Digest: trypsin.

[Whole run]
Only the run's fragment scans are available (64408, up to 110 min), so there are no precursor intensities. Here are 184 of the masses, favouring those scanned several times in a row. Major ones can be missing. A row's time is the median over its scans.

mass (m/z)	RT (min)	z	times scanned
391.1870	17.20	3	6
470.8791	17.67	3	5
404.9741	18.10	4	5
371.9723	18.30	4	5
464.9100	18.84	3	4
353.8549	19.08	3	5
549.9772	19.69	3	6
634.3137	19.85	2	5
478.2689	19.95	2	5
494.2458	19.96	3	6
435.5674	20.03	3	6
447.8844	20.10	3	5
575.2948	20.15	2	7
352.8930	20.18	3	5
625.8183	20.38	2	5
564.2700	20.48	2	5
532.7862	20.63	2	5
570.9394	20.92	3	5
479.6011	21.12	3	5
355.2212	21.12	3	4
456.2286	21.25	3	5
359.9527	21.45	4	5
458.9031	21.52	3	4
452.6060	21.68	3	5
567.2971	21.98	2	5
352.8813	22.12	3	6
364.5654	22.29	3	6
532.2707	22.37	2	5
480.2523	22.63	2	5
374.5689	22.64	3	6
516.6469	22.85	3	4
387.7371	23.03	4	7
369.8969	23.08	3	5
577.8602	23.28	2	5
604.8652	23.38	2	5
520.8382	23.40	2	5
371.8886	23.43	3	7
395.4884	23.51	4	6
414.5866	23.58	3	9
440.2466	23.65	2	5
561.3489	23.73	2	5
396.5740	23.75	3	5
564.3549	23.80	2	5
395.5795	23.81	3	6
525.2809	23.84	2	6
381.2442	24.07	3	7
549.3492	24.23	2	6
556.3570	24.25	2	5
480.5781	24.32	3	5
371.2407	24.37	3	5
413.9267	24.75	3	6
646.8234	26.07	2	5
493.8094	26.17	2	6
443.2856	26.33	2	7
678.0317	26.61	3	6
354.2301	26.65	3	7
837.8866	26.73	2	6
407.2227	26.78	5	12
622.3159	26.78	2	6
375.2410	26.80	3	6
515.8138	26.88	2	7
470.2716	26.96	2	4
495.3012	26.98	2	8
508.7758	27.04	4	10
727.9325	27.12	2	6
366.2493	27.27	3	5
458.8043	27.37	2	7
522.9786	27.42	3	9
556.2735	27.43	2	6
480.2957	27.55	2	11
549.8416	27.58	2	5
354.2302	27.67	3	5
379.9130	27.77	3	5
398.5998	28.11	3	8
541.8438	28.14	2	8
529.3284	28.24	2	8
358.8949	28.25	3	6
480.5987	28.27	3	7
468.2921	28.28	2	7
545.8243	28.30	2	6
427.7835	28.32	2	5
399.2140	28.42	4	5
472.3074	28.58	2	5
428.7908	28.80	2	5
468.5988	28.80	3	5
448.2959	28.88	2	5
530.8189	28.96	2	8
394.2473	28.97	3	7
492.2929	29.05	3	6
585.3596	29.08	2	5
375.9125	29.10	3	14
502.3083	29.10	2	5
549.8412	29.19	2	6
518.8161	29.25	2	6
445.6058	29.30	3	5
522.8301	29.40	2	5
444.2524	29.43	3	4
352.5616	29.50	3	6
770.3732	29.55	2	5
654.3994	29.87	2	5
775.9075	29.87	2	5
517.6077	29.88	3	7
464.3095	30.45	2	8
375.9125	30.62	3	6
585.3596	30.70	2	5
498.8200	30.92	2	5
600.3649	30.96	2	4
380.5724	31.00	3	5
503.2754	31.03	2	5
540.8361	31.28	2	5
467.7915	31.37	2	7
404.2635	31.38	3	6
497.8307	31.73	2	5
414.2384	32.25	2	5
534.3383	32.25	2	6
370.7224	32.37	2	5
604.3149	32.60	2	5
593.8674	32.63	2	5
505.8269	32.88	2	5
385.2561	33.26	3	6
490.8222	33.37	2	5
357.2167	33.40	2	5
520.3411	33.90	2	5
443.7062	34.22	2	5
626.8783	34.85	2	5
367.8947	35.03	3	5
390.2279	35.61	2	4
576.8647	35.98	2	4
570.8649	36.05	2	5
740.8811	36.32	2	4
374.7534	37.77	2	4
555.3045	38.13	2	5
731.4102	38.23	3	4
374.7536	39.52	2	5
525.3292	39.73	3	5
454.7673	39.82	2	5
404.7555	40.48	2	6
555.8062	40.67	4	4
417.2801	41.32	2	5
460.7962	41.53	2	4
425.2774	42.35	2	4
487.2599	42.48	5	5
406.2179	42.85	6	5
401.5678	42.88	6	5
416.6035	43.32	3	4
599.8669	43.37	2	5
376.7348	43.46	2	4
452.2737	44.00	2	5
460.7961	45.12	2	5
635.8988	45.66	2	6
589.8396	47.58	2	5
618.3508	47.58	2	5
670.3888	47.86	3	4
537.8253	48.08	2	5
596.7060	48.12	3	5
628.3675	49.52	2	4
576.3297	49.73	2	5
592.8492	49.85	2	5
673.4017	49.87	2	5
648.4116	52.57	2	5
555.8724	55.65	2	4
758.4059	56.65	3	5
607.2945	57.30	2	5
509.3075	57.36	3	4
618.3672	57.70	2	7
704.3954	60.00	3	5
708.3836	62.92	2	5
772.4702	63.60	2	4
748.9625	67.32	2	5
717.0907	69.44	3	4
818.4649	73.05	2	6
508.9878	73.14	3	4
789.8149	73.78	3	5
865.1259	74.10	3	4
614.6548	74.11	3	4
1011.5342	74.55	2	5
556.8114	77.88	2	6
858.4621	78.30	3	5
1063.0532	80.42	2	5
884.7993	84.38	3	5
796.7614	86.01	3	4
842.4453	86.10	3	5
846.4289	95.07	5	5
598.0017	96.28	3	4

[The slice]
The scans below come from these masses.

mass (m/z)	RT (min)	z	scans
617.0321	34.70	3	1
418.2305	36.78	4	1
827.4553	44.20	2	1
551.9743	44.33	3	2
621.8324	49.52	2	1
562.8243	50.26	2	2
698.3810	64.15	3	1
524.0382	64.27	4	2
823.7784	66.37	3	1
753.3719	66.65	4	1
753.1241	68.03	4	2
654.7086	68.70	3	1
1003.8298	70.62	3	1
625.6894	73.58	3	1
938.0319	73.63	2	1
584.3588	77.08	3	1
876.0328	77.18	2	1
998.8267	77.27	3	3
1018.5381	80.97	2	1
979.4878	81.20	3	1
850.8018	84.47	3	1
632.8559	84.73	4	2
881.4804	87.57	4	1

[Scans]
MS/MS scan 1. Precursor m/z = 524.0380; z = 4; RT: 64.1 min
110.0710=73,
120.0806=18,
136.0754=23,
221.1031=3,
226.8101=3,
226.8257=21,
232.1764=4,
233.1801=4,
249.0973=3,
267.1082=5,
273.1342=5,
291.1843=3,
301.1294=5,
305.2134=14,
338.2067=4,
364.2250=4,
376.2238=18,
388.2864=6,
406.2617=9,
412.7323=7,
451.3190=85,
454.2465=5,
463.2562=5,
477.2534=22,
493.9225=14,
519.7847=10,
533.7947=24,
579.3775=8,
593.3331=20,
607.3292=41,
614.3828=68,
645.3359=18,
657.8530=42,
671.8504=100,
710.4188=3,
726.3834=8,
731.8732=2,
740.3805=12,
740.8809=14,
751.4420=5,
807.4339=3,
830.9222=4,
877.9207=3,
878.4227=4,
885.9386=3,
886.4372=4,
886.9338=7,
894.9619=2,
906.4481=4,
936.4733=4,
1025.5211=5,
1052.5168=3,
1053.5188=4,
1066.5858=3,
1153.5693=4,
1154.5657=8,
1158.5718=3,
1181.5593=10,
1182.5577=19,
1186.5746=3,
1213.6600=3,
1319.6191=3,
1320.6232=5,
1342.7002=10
Interpreted peaks: {"b8^2": 671.8504, "y1": 451.3190, "imm(H)": 110.0710, "y2": 614.3828, "b7^2": 607.3292, "b6^2": 533.7947, "imm(Y)": 136.0754, "b5^2": 477.2534, "y3^2": 376.2238, "imm(F)": 120.0806, "b9^2 M+1": 740.8809, "intact tag": 305.2134, "b9^3": 493.9225, "b9^2": 740.3805, "parent-NH3^4": 519.7847, "b8": 1342.7002, "b1": 406.2617, "b4^2": 412.7323, "y3": 751.4420, "internal-HY-CO": 273.1342, "internal-EH": 267.1082, "internal-HY": 301.1294, "b5-NH3": 936.4733, "b6": 1066.5858, "b4-NH3": 807.4339, "b7": 1213.6600, "internal-EH-H2O": 249.0973, "b9-NH3^2": 731.8732}
Proposed peptide: [+304.2071]-TFRDELFEHYK[+304.2071]
P(correct): 99%

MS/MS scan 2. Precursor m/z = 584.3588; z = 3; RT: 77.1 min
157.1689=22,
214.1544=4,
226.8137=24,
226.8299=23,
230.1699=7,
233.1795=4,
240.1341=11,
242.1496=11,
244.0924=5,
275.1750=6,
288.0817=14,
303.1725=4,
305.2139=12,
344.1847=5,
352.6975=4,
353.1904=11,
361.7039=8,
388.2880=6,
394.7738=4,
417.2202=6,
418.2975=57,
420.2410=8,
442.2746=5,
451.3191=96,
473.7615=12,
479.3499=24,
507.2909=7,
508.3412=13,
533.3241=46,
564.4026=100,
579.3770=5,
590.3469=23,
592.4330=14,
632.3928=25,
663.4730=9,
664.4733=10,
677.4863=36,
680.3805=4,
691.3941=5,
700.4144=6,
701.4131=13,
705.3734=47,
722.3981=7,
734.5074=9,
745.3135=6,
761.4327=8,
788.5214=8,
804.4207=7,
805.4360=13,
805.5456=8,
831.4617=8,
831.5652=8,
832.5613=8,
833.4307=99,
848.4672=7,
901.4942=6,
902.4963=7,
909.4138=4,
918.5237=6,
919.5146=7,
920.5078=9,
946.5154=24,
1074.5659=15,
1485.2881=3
Interpreted peaks: {"y2": 564.4026, "b4": 833.4307, "y1": 451.3191, "y3": 677.4863, "b5": 946.5154, "b6": 1074.5659, "a4": 805.4360, "b5^2": 473.7615, "y4-NH3": 788.5214, "y4": 805.5456, "b4^2": 417.2202, "a5": 918.5237, "b3-NH3^2": 344.1847, "b3^2": 352.6975}
Proposed peptide: [+304.2071]-QDRELQLIK[+304.2071]
P(correct): 70%
Could also be: something else (30%)

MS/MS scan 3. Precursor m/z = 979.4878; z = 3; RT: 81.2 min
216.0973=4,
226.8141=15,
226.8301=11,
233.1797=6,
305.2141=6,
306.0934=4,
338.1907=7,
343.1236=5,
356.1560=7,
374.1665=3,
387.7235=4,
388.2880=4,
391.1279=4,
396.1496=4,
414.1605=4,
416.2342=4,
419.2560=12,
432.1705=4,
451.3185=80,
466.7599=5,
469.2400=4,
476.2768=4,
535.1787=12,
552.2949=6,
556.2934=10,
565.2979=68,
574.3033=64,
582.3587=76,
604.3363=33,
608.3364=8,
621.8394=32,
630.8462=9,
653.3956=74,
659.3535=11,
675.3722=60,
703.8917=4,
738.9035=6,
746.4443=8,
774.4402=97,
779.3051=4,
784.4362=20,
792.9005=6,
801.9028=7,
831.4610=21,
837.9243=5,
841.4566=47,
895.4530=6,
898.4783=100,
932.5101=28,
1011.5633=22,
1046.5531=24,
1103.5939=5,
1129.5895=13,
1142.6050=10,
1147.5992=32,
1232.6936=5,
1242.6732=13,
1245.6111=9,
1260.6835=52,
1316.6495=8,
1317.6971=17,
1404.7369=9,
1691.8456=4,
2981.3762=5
Interpreted peaks: {"y6": 898.4783, "b5": 774.4402, "y1": 451.3185, "y2": 582.3587, "y3": 653.3956, "b4": 675.3722, "b10": 1260.6835, "y5": 841.4566, "b3": 604.3363, "b9": 1147.5992, "b7": 932.5101, "b8": 1046.5531, "y7": 1011.5633, "b6": 831.4610, "y4": 784.4362, "b11": 1317.6971, "b10-H2O": 1242.6732, "b9-H2O": 1129.5895, "b1": 419.2560, "y8": 1142.6050, "b12": 1404.7369, "y9": 1245.6111, "y10": 1316.6495, "a5": 746.4443, "intact tag": 305.2141, "a10": 1232.6936, "internal-TN": 216.0973, "internal-SEAC": 391.1279, "b15": 1691.8456, "b2": 476.2768, "internal-ACM": 306.0934, "internal-GTNT": 374.1665}
Proposed peptide: [+304.2071]-NGQAVGTNTIGSSEACMLGGMAMK[+304.2071]
P(correct): 99%

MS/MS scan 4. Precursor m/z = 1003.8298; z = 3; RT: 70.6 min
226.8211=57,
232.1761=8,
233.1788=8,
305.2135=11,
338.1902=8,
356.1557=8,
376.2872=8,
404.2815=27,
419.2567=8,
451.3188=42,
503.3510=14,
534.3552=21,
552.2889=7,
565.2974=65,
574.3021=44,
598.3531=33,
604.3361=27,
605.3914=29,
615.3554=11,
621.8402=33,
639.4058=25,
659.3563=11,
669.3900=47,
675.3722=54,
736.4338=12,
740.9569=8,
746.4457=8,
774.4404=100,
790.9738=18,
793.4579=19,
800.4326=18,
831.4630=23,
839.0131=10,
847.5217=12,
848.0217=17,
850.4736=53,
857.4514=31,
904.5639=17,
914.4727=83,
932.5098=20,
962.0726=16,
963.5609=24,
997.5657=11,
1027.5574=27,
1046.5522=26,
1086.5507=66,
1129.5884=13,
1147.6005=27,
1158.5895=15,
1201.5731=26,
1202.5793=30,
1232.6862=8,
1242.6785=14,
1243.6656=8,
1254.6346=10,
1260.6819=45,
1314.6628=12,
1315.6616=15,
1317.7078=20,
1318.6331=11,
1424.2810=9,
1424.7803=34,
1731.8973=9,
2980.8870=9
Relative to scan 3, the neutral mass is about 73.03 Da heavier. Shared peaks include that scan's b5, b6, b7, b8, b9, b10, b11 and y1. Moved by the same mass: scan 3's y4 to 857.4514 (y5 here), y5 to 914.4727 (y6 here), y9 to 1318.6331.
Interpreted peaks: {"b5": 774.4404, "y6": 914.4727, "b4": 675.3722, "y6-CH4SO": 850.4736, "y3": 669.3900, "b10": 1260.6819, "y1": 451.3188, "y2": 598.3531, "y5": 857.4514, "y3-CH4SO": 605.3914, "y7": 1027.5574, "b3": 604.3361, "b9": 1147.6005, "b8": 1046.5522, "y7-CH4SO": 963.5609, "b6": 831.4630, "y2-CH4SO": 534.3552, "b7": 932.5098, "b11": 1317.7078, "y5-CH4SO": 793.4579, "y4": 800.4326, "y8": 1158.5895, "b10-H2O": 1242.6785, "b9-H2O": 1129.5884, "y4-CH4SO": 736.4338, "y9": 1318.6331, "intact tag": 305.2135, "y9-CH4SO": 1254.6346, "a5": 746.4457, "b10-NH3": 1243.6656, "a10": 1232.6862, "b1": 419.2567}
Proposed peptide: [+304.2071]-NGQAVGTNTIGSSEAC[+57.0215]MLGGMAM[+15.9949]K[+304.2071]
P(correct): 99%
Probably mixed in: [+304.2071]-VVINK[+304.2071]DTTTIIDGVGEEAAIQGR [z=3] - b2 503.3510, y6 615.3554, y11 1086.5507, y12 1201.5731, y13 1314.6628

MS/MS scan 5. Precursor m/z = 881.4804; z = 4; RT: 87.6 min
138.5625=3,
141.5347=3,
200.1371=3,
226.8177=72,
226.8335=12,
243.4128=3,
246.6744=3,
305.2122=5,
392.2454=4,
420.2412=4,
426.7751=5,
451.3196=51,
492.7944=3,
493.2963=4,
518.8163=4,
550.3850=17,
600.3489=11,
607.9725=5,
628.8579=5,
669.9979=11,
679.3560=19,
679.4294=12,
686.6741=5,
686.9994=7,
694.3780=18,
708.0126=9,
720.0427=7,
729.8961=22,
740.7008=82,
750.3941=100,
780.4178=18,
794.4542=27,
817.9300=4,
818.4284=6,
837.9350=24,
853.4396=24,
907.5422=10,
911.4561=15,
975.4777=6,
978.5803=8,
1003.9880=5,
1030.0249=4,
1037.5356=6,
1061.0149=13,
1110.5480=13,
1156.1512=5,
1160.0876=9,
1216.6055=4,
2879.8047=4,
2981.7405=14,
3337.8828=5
Interpreted peaks: {"y1": 451.3196, "y4": 794.4542, "b10^2": 837.9350, "b8^2": 729.8961, "b9^2": 780.4178, "b7^2": 694.3780, "y2": 550.3850, "b11^2": 911.4561, "b15^2": 1110.5480, "b14^2": 1061.0149, "y3": 679.4294, "b5^2": 600.3489, "y5": 907.5422, "b16^2": 1160.0876, "y6": 978.5803, "b12^2": 975.4777, "b13^2": 1003.9880, "b6^2": 628.8579, "b2^2": 426.7751, "intact tag": 305.2122, "a1": 392.2454, "b1": 420.2412, "b4^2": 518.8163}
Proposed peptide: [+304.2071]-DK[+304.2071]PSYGMATDM[+15.9949]QGNVVLLALDEVK[+304.2071]
P(correct): 99%

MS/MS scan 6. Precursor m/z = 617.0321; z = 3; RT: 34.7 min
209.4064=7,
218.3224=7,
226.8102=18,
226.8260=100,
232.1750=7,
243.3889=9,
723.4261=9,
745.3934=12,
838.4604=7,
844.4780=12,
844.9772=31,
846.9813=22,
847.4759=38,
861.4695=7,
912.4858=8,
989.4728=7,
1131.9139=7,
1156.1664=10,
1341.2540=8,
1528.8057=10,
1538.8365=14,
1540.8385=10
Interpreted peaks: nothing assigned
Proposed peptide: unassigned

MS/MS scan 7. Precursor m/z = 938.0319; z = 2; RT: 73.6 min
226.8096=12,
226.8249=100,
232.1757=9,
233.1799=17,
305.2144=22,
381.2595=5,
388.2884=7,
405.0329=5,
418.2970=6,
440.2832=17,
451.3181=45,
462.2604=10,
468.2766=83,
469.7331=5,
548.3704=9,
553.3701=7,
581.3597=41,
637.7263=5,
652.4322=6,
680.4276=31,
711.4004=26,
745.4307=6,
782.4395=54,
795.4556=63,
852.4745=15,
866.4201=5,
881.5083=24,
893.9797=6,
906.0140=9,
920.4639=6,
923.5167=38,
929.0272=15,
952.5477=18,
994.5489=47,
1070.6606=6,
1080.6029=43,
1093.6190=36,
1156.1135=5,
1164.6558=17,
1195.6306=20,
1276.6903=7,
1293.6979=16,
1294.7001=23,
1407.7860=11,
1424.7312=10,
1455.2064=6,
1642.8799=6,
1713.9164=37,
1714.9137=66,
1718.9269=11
Interpreted peaks: {"b1": 468.2766, "b4": 795.4556, "y4": 782.4395, "b7": 994.5489, "y1": 451.3181, "y8": 1080.6029, "b2": 581.3597, "b6": 923.5167, "b8": 1093.6190, "b3": 680.4276, "y3": 711.4004, "y5": 881.5083, "y10": 1294.7001, "intact tag": 305.2144, "y9": 1195.6306, "y6": 952.5477, "a1": 440.2832, "b9": 1164.6558, "b10": 1293.6979, "parent-H2O^2": 929.0272, "b5": 852.4745, "y11": 1407.7860, "b11": 1424.7312, "y10-H2O": 1276.6903, "a2": 553.3701, "a3": 652.4322}
Proposed peptide: [+304.2071]-YIVDGAAVAEMK[+304.2071]
P(correct): 99%

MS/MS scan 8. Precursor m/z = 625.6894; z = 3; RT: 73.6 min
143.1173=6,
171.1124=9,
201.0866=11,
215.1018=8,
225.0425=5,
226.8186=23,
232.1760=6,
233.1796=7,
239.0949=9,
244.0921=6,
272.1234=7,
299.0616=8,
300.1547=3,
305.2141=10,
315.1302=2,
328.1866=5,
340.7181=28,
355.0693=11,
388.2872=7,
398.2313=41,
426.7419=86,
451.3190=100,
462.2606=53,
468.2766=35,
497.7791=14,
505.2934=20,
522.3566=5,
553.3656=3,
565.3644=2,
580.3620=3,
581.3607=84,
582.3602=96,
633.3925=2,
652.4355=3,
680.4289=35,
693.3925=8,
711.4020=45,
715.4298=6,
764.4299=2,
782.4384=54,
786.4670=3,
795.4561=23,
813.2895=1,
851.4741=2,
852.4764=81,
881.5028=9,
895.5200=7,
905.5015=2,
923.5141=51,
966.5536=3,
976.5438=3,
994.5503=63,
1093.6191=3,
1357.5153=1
Same neutral mass as scan 7, at another charge and at about the same time. The peaks in common include that scan's b5, b6, b7, b8, y1, y3, y4 and y5.
Interpreted peaks: {"y1": 451.3190, "y2": 582.3602, "b2": 581.3607, "b5": 852.4764, "b7": 994.5503, "y4": 782.4384, "b6": 923.5141, "y3": 711.4020, "b1": 468.2766, "b3": 680.4289, "b4": 795.4561, "internal-AE": 201.0866, "intact tag": 305.2141, "internal-AV": 171.1124, "y5": 881.5028, "internal-VD": 215.1018, "y3-H2O": 693.3925, "internal-VDG": 272.1234, "a6": 895.5200, "internal-DGA": 244.0921, "internal-AV-CO": 143.1173, "internal-IVD": 328.1866, "internal-VAE": 300.1547, "a2": 553.3656, "a7": 966.5536, "b8": 1093.6191, "b7-H2O": 976.5438, "a3": 652.4355, "internal-DGAA": 315.1302, "y4-H2O": 764.4299, "b6-H2O": 905.5015}
Proposed peptide: [+304.2071]-YIVDGAAVAEMK[+304.2071]
P(correct): 99%

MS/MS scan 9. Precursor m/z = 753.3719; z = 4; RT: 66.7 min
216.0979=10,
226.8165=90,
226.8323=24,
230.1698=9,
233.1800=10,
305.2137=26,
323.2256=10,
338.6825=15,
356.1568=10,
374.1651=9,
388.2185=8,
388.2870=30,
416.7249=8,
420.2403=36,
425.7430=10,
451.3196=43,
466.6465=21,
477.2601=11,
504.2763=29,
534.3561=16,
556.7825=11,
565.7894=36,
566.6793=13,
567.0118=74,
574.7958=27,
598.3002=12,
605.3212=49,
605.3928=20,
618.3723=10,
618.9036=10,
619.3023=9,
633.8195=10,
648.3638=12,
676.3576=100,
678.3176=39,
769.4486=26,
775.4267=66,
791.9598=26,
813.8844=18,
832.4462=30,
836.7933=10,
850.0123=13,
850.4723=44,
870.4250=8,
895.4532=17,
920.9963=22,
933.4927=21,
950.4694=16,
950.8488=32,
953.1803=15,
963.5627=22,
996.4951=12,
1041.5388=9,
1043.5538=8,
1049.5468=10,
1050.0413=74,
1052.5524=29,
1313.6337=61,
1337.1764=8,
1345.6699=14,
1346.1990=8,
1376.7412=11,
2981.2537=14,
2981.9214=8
Interpreted peaks: {"b4": 676.3576, "b5": 775.4267, "b3": 605.3212, "y6-CH4SO": 850.4723, "y1": 451.3196, "b1": 420.2403, "b6": 832.4462, "intact tag": 305.2137, "y7-CH4SO": 963.5627, "b7": 933.4927, "y3-CH4SO": 605.3928, "y2-CH4SO": 534.3561, "a4": 648.3638, "b2": 477.2601, "internal-GTNT": 374.1651}
Proposed peptide: [+304.2071]-N[+0.9840]GQAVGTNTIGSSEAC[+57.0215]MLGGMAM[+15.9949]K[+304.2071]
P(correct): 35%
Could also be: [+304.2071]-N[+0.9840]GQAVGTNTIGSSEAC[+57.0215]MLGGM[+15.9949]AMK[+304.2071] (35%); [+304.2071]-N[+0.9840]GQAVGTNTIGSSEAC[+57.0215]M[+15.9949]LGGMAMK[+304.2071] (20%)

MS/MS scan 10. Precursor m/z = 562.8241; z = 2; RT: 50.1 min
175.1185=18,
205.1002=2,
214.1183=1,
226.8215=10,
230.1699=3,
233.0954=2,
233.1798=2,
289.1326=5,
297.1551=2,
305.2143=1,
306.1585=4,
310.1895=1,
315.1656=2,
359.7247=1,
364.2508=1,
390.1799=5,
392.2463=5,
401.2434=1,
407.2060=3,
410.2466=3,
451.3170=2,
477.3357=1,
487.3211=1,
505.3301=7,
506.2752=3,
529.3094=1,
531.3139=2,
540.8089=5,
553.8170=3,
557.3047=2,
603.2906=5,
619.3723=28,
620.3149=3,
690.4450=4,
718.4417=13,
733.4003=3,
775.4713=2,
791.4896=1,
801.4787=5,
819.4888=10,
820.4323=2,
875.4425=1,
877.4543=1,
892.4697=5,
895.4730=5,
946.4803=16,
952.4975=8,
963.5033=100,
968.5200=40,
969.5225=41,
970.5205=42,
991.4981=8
Interpreted peaks: {"b3": 619.3723, "y1": 175.1185, "b4": 718.4417, "b5": 819.4888, "b2": 505.3301, "b1": 392.2463, "y2-NH3": 289.1326, "y5-NH3": 603.2906, "y3-NH3": 390.1799, "b5-H2O": 801.4787, "a4": 690.4450, "y2": 306.1585, "y3": 407.2060, "y6": 733.4003, "parent-H2O^2": 553.8170, "y4": 506.2752, "y5": 620.3149, "internal-NVT": 315.1656, "internal-NVT-H2O": 297.1551, "b2-H2O": 487.3211, "a1": 364.2508, "a2": 477.3357, "intact tag": 305.2143, "a5": 791.4896}
Proposed peptide: [+304.2071]-SINVTMR
P(correct): 99%

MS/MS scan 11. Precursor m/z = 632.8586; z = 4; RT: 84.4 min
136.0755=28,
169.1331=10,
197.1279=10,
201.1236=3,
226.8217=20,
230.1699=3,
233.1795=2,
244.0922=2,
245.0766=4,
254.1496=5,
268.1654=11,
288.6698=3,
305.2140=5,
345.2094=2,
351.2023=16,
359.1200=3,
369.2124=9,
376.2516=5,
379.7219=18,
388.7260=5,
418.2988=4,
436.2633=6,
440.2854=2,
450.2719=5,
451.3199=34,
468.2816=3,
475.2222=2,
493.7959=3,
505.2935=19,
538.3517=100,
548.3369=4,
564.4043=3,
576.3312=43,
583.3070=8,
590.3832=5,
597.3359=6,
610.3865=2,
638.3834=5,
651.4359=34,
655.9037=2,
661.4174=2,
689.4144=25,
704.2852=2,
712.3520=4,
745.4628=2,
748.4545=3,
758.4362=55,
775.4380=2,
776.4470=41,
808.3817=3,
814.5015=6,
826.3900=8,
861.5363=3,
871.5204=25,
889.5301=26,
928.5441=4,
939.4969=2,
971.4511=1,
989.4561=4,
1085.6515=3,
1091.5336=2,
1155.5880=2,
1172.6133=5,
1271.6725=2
Interpreted peaks: {"y2": 538.3517, "b5-H2O": 758.4362, "b3": 576.3312, "b5": 776.4470, "y3": 651.4359, "y1": 451.3199, "imm(Y)": 136.0755, "b6": 889.5301, "b6-H2O": 871.5204, "b4": 689.4144, "b2": 505.2935, "internal-PVA": 268.1654, "internal-PV-CO": 169.1331, "internal-PV": 197.1279, "internal-PVAT": 369.2124, "internal-PVATVD": 583.3070, "y4": 814.5015, "b1": 376.2516, "y7": 1172.6133, "intact tag": 305.2140, "internal-DE": 245.0766, "y5": 928.5441, "a3": 548.3369, "internal-DEN": 359.1200, "a6": 861.5363, "internal-PVATV": 468.2816, "internal-LS": 201.1236, "b8": 1085.6515, "a5": 748.4545, "a4": 661.4174, "internal-EN": 244.0922, "y8": 1271.6725, "y7-NH3": 1155.5880}
Proposed peptide: [+304.2071]-AEALSLPVATVDENYLSK[+304.2071]
P(correct): 99%

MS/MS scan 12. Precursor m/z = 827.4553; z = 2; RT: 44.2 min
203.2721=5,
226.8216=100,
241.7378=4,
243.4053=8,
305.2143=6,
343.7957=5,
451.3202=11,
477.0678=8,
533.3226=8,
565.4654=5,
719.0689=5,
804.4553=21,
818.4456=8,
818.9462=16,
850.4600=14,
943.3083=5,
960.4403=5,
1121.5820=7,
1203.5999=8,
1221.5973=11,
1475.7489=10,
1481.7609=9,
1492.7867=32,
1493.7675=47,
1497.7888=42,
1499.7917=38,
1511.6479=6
Interpreted peaks: {"b4": 804.4553, "parent-NH3^2": 818.9462, "y4": 850.4600, "y1": 451.3202, "b7": 1203.5999, "b2": 533.3226, "parent-H2O^2": 818.4456, "y6": 1121.5820, "intact tag": 305.2143}
Proposed peptide: [+304.2071]-IDRDHMMK[+304.2071]
P(correct): 90%

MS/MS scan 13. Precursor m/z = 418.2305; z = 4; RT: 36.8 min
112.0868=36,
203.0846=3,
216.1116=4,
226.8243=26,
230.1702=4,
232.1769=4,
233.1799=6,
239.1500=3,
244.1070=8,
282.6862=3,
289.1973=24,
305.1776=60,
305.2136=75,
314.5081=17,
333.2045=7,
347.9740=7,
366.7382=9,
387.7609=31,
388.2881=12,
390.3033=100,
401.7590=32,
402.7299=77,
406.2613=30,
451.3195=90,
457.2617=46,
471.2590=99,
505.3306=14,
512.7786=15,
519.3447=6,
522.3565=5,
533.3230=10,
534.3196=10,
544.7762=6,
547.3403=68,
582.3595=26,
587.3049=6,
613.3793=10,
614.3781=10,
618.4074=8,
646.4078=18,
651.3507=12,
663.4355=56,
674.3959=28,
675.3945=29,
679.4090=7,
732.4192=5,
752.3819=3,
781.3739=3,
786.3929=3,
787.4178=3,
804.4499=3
Against scan 12, this peptide measures about 16.00 Da heavier. Recurring here: that scan's b2, b4 and y1.
Interpreted peaks: {"a1": 390.3033, "b5^2": 471.2590, "y1": 451.3195, "b4^2": 402.7299, "intact tag": 305.2136, "imm(R-NH3)": 112.0868, "y2": 582.3595, "b5^3": 314.5081, "a2": 505.3306, "b2": 533.3230, "b6^2": 544.7762, "b4": 804.4499, "b4-NH3": 787.4178}
Proposed peptide: [+304.2071]-IDRDHM[+15.9949]MK[+304.2071]
P(correct): 98%

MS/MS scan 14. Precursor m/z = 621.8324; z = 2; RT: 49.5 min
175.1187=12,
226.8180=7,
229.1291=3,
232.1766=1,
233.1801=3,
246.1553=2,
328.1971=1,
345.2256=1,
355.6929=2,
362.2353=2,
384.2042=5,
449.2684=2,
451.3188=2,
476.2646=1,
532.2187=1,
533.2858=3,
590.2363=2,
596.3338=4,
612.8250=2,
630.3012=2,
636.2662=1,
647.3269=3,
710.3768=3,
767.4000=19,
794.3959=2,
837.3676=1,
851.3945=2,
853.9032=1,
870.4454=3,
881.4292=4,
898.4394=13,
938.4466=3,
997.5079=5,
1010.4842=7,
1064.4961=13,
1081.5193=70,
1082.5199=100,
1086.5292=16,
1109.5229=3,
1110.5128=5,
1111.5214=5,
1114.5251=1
Interpreted peaks: {"b5": 767.4000, "b6": 898.4394, "y1": 175.1187, "b7": 997.5079, "b3": 596.3338, "y8": 881.4292, "y5": 533.2858, "b4": 710.3768, "a6": 870.4454, "y6": 647.3269, "y2-NH3": 229.1291, "b2": 449.2684, "y6-NH3": 630.3012, "parent-H2O^2": 612.8250, "y2": 246.1553, "b1": 362.2353, "y7": 794.3959, "y3-NH3": 328.1971, "y4": 476.2646, "y3": 345.2256}
Proposed peptide: [+304.2071]-GSFNGMVAR
P(correct): 99%

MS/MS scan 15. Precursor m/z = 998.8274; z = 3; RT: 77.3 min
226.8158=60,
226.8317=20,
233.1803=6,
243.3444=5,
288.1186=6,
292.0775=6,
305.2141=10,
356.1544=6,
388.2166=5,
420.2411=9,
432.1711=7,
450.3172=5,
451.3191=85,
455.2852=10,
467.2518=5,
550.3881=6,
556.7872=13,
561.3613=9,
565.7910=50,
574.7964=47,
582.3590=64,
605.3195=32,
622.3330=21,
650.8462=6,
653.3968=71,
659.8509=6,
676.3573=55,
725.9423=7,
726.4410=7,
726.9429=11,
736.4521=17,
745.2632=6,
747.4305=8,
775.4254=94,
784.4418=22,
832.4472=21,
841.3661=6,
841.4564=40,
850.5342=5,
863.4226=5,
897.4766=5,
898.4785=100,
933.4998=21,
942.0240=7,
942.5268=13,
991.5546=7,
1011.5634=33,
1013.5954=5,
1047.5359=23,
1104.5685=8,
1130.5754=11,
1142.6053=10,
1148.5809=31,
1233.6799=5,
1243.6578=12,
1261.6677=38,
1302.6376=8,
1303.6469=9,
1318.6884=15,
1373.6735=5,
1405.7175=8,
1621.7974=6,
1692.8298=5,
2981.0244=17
Compared with scan 3, this peptide measures about 58.02 Da heavier. Recurring here: that scan's y1, y2, y3, y4, y5, y6, y7 and y8. Moved by the same mass: that scan's b5 to 832.4472 (b6 here), b10 to 1318.6884 (b11 here).
Interpreted peaks: {"y6": 898.4785, "b5": 775.4254, "y1": 451.3191, "y3": 653.3968, "y2": 582.3590, "b4": 676.3573, "y5": 841.4564, "b10": 1261.6677, "y7": 1011.5634, "b3": 605.3195, "b9": 1148.5809, "b8": 1047.5359, "y4": 784.4418, "b7": 933.4998, "b6": 832.4472, "b11": 1318.6884, "b10-H2O": 1243.6578, "b9-H2O": 1130.5754, "intact tag": 305.2141, "y8": 1142.6053, "y9 M+1": 1303.6469, "b1": 420.2411, "a5": 747.4305, "b12": 1405.7175, "y9": 1302.6376, "internal-C[+57.0215]M": 292.0775, "internal-SEA": 288.1186, "b14": 1621.7974, "a10": 1233.6799, "b15": 1692.8298, "y10": 1373.6735}
Proposed peptide: [+304.2071]-N[+0.9840]GQAVGTNTIGSSEAC[+57.0215]MLGGMAMK[+304.2071]
P(correct): 98%

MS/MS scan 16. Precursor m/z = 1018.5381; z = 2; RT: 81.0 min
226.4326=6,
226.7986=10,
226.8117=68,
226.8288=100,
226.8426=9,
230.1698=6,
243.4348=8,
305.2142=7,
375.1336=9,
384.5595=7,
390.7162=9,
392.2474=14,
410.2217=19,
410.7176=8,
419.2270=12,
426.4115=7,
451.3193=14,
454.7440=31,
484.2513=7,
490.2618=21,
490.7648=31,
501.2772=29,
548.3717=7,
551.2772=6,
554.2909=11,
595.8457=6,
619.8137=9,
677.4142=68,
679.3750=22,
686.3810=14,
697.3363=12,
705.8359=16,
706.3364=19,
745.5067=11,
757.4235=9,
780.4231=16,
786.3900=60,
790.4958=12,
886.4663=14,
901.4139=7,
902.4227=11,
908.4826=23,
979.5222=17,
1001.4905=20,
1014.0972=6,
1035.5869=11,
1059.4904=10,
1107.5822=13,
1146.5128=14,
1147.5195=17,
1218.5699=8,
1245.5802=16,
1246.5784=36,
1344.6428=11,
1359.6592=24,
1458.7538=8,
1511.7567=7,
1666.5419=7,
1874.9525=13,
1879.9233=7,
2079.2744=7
Interpreted peaks: {"y3": 677.4142, "b8": 1246.5784, "b9": 1359.6592, "b6": 1001.4905, "b1": 392.2474, "b5": 886.4663, "y1": 451.3193, "b3": 686.3810, "y4": 790.4958, "y6": 1035.5869, "b4": 757.4235, "intact tag": 305.2142}
Proposed peptide: [+304.2071]-SFFAEDMNLPEK[+304.2071]
P(correct): 99%

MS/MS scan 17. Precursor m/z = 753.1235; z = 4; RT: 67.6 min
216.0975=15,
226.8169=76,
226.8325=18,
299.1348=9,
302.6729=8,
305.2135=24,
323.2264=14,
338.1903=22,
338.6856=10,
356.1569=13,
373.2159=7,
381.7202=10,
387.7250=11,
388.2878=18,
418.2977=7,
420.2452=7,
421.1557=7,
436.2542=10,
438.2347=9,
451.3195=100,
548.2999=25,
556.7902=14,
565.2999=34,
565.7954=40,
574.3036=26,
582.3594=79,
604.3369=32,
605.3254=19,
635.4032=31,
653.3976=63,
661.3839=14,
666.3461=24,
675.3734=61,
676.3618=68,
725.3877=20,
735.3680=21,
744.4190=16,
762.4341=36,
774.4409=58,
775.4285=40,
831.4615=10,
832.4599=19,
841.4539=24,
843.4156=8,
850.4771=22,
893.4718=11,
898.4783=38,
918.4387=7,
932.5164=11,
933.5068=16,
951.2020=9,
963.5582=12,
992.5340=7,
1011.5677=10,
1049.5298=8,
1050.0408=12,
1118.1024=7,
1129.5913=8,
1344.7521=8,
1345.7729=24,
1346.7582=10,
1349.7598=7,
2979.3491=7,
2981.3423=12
The same neutral mass as scan 4, at another charge, but 3 min earlier. A modification may sit on another residue here, which would move the fragments between the two sites. Recurring here: scan 4's b3, b4, b5, b6, b7 and y1.
Interpreted peaks: {"y1": 451.3195, "y2": 582.3594, "y3": 653.3976, "b4": 675.3734, "b5": 774.4409, "y6": 898.4783, "b3": 604.3369, "intact tag": 305.2135, "y5": 841.4539, "b7": 932.5164, "b6": 831.4615, "y7": 1011.5677, "b9-H2O": 1129.5913, "internal-C[+57.0215]M[+15.9949]L": 421.1557}
Proposed peptide: [+304.2071]-NGQAVGTNTIGSSEAC[+57.0215]M[+15.9949]LGGMAMK[+304.2071]
P(correct): 90%

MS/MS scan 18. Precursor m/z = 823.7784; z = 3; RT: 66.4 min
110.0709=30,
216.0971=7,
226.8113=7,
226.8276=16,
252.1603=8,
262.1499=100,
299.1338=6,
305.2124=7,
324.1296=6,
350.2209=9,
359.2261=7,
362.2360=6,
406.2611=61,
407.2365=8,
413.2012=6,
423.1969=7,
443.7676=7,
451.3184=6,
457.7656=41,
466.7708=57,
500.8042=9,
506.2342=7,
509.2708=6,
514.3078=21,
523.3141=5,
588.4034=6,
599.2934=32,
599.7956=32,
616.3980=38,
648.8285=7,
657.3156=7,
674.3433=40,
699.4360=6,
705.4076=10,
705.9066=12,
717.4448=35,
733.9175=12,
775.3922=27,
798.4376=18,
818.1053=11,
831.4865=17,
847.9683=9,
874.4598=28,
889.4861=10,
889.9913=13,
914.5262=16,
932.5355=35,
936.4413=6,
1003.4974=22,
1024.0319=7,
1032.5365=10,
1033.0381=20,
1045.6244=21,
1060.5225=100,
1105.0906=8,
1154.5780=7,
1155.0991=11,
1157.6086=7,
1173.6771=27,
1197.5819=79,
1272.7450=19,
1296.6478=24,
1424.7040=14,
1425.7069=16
Interpreted peaks: {"y10": 1060.5225, "y2": 262.1499, "y11": 1197.5819, "b1": 406.2611, "y6": 674.3433, "b3": 616.3980, "b4": 717.4448, "b6": 932.5355, "y11^2 M+1": 599.7956, "y11^2": 599.2934, "imm(H)": 110.0709, "y8": 874.4598, "y7": 775.3922, "b8": 1173.6771, "y12": 1296.6478, "y9": 1003.4974, "b7": 1045.6244, "y19^2 M+1": 1033.0381, "b9": 1272.7450, "b12^2": 798.4376, "b5": 831.4865, "b6-H2O": 914.5262, "y13 M+1": 1425.7069, "y13": 1424.7040, "b14-H2O^2 M+1": 889.9913, "b10^2 M+1": 705.9066, "b11^2": 733.9175, "parent-NH3^3": 818.1053, "y19^2": 1032.5365, "b10^2": 705.4076, "b14-H2O^2": 889.4861, "b13^2": 847.9683, "intact tag": 305.2124, "y6-NH3": 657.3156, "y19-NH3^2": 1024.0319, "internal-VHGE": 423.1969, "internal-TN": 216.0971, "y12^2": 648.8285, "b4-H2O": 699.4360, "internal-HGE": 324.1296, "a3": 588.4034, "internal-PLSD": 413.2012}
Proposed peptide: [+304.2071]-TPLTNTLQVHGEVTPLSDSR
P(correct): 99%

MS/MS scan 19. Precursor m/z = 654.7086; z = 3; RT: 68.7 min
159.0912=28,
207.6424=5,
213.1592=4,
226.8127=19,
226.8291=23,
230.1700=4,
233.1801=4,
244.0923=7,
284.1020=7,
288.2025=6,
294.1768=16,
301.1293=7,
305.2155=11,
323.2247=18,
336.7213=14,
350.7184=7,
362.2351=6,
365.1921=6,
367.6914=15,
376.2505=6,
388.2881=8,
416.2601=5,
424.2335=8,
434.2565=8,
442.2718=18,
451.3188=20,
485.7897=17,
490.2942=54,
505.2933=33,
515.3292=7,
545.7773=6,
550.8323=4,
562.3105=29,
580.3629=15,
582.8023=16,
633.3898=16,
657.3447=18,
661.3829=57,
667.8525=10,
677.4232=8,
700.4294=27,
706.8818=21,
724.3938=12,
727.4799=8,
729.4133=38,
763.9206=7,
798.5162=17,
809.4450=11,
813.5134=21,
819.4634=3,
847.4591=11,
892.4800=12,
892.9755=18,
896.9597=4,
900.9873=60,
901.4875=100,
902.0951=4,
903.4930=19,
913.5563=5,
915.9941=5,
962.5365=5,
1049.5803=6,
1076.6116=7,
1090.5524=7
Interpreted peaks: {"y13^2": 729.4133, "b2": 505.2933, "y8": 798.5162, "b7^2": 582.8023, "b10^2": 724.3938, "b12^2": 809.4450, "intact tag": 305.2155, "b9^2": 667.8525, "y7": 727.4799, "y5": 515.3292, "y10": 1076.6116, "b1": 376.2505, "y4": 416.2601}
Proposed peptide: [+304.2071]-AEPQRYDAVLVAIGR
P(correct): 99%

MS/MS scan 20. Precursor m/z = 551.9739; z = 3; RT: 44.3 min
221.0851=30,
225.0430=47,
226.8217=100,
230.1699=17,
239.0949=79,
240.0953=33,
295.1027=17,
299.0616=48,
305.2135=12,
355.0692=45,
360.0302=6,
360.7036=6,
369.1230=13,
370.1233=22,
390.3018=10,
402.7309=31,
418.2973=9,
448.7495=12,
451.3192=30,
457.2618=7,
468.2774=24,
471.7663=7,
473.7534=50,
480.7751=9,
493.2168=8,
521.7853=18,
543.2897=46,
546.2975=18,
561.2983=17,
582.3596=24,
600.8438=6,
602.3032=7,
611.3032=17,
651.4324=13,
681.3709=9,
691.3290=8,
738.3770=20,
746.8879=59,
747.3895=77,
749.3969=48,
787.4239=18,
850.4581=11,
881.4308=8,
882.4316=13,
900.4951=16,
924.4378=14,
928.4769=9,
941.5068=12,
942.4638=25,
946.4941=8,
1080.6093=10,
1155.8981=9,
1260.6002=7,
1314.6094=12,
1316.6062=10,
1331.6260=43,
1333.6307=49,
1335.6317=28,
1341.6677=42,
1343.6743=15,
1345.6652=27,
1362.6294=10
Compared with scan 13, this peptide measures about 15.99 Da lighter. Shared peaks include that scan's b4^2, y1 and y2.
Interpreted peaks: {"b4^2": 402.7309, "y1": 451.3192, "y2": 582.3596, "parent-NH3^3": 546.2975, "b4-NH3": 787.4239, "y6^2": 561.2983, "b5": 941.5068, "intact tag": 305.2135, "y4": 850.4581, "a1": 390.3018, "b1": 418.2973, "b7^2": 602.3032}
Proposed peptide: [+304.2071]-IDRDHMMK[+304.2071]
P(correct): 90%

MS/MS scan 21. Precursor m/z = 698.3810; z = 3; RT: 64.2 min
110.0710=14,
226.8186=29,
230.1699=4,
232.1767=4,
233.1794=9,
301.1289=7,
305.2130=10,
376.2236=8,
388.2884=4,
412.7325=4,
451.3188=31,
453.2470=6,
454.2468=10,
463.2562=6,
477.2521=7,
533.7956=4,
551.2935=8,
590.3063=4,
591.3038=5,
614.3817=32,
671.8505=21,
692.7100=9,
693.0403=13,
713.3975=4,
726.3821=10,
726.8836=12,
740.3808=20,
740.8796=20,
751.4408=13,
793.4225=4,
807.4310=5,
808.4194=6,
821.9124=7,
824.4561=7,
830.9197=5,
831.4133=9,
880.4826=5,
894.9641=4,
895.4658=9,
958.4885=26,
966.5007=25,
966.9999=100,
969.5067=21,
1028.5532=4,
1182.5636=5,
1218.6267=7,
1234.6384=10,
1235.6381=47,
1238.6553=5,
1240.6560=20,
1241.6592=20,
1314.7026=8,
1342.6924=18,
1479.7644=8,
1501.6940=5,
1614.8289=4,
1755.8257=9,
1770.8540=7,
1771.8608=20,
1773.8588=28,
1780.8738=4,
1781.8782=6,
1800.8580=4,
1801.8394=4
The same neutral mass as scan 1, in a different charge state and at about the same time. Recurring here: that scan's b6^2, b8, b8^2, b9^2, y1, y2, y3 and y3^2.
Interpreted peaks: {"y2": 614.3817, "y1": 451.3188, "b8^2": 671.8505, "b9^2 M+1": 740.8796, "b9^2": 740.3808, "b8": 1342.6924, "imm(H)": 110.0710, "parent-NH3^3 M+1": 693.0403, "y3": 751.4408, "intact tag": 305.2130, "parent-NH3^3": 692.7100, "y3^2": 376.2236, "b9": 1479.7644, "a8": 1314.7026, "b4": 824.4561, "b5^2": 477.2521, "b10^2": 821.9124, "b4-NH3": 807.4310, "y4": 880.4826, "b4^2": 412.7325, "b6^2": 533.7956}
Proposed peptide: [+304.2071]-TFRDELFEHYK[+304.2071]
P(correct): 99%

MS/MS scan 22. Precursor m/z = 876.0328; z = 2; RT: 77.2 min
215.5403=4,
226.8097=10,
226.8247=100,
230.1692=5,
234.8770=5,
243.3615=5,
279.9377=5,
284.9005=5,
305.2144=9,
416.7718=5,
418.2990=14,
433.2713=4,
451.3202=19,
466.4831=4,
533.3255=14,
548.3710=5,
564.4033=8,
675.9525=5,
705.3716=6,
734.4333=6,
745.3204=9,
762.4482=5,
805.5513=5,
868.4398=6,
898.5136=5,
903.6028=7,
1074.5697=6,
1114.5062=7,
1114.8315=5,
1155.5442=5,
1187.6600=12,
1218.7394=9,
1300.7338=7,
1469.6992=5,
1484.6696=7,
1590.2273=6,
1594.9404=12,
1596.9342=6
Interpreted peaks: {"y1": 451.3202, "b1": 418.2990, "b2": 533.3255, "b8": 1187.6600, "y8": 1218.7394, "intact tag": 305.2144, "y2": 564.4033, "b9": 1300.7338, "b7": 1074.5697, "b4": 705.3716, "y4": 805.5513}
Proposed peptide: [+304.2071]-LN[+0.9840]GDQLQILK[+304.2071]
P(correct): 99%

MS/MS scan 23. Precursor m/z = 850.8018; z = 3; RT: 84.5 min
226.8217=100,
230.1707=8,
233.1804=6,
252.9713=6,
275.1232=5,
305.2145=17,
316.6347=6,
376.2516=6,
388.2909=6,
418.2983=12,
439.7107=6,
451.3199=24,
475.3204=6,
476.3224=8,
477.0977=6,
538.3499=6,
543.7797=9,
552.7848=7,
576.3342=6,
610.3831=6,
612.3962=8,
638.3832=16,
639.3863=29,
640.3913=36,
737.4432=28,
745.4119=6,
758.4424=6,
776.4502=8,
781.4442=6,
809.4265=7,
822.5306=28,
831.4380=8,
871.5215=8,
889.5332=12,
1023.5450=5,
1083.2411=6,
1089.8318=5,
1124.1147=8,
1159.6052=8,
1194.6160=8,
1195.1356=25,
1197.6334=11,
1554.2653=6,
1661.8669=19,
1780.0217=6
Interpreted peaks: {"y1": 451.3199, "y12": 1661.8669, "intact tag": 305.2145, "b6": 889.5332, "b5": 776.4502, "y12^2": 831.4380, "b6-H2O": 871.5215, "b1": 376.2516, "b3": 576.3342, "y2": 538.3499, "b5-H2O": 758.4424, "y16^2": 1023.5450}
Proposed peptide: [+304.2071]-AEALSLPVATVDENYLSK[+304.2071] with a sodium ion in place of a proton (+21.982 Da) (unlocalised)
P(correct): 40%
Could also be: something else (60%)

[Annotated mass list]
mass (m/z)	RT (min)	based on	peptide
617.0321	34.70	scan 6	not assigned
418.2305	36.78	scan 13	[+304.2071]-IDRDHM[+15.9949]MK[+304.2071]
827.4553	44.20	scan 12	[+304.2071]-IDRDHMMK[+304.2071]
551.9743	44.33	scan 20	[+304.2071]-IDRDHMMK[+304.2071]
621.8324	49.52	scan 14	[+304.2071]-GSFNGMVAR
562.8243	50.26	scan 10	[+304.2071]-SINVTMR
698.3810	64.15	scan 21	[+304.2071]-TFRDELFEHYK[+304.2071]
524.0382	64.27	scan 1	[+304.2071]-TFRDELFEHYK[+304.2071]
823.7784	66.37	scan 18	[+304.2071]-TPLTNTLQVHGEVTPLSDSR
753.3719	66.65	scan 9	[+304.2071]-N[+0.9840]GQAVGTNTIGSSEAC[+57.0215]MLGGMAM[+15.9949]K[+304.2071] (site uncertain)
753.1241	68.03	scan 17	[+304.2071]-NGQAVGTNTIGSSEAC[+57.0215]M[+15.9949]LGGMAMK[+304.2071]
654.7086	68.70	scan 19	[+304.2071]-AEPQRYDAVLVAIGR
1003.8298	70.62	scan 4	[+304.2071]-NGQAVGTNTIGSSEAC[+57.0215]MLGGMAM[+15.9949]K[+304.2071]
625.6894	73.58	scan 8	[+304.2071]-YIVDGAAVAEMK[+304.2071]
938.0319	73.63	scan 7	[+304.2071]-YIVDGAAVAEMK[+304.2071]
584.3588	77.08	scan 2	[+304.2071]-QDRELQLIK[+304.2071] (uncertain)
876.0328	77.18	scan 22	[+304.2071]-LN[+0.9840]GDQLQILK[+304.2071]
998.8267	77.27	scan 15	[+304.2071]-N[+0.9840]GQAVGTNTIGSSEAC[+57.0215]MLGGMAMK[+304.2071]
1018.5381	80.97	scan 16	[+304.2071]-SFFAEDMNLPEK[+304.2071]
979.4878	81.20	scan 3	[+304.2071]-NGQAVGTNTIGSSEACMLGGMAMK[+304.2071]
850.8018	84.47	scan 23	[+304.2071]-AEALSLPVATVDENYLSK[+304.2071] and a sodium ion in place of a proton (+21.982 Da), position not fixed by the fragments (only a guess)
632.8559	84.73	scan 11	[+304.2071]-AEALSLPVATVDENYLSK[+304.2071]
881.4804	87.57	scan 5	[+304.2071]-DK[+304.2071]PSYGMATDM[+15.9949]QGNVVLLALDEVK[+304.2071]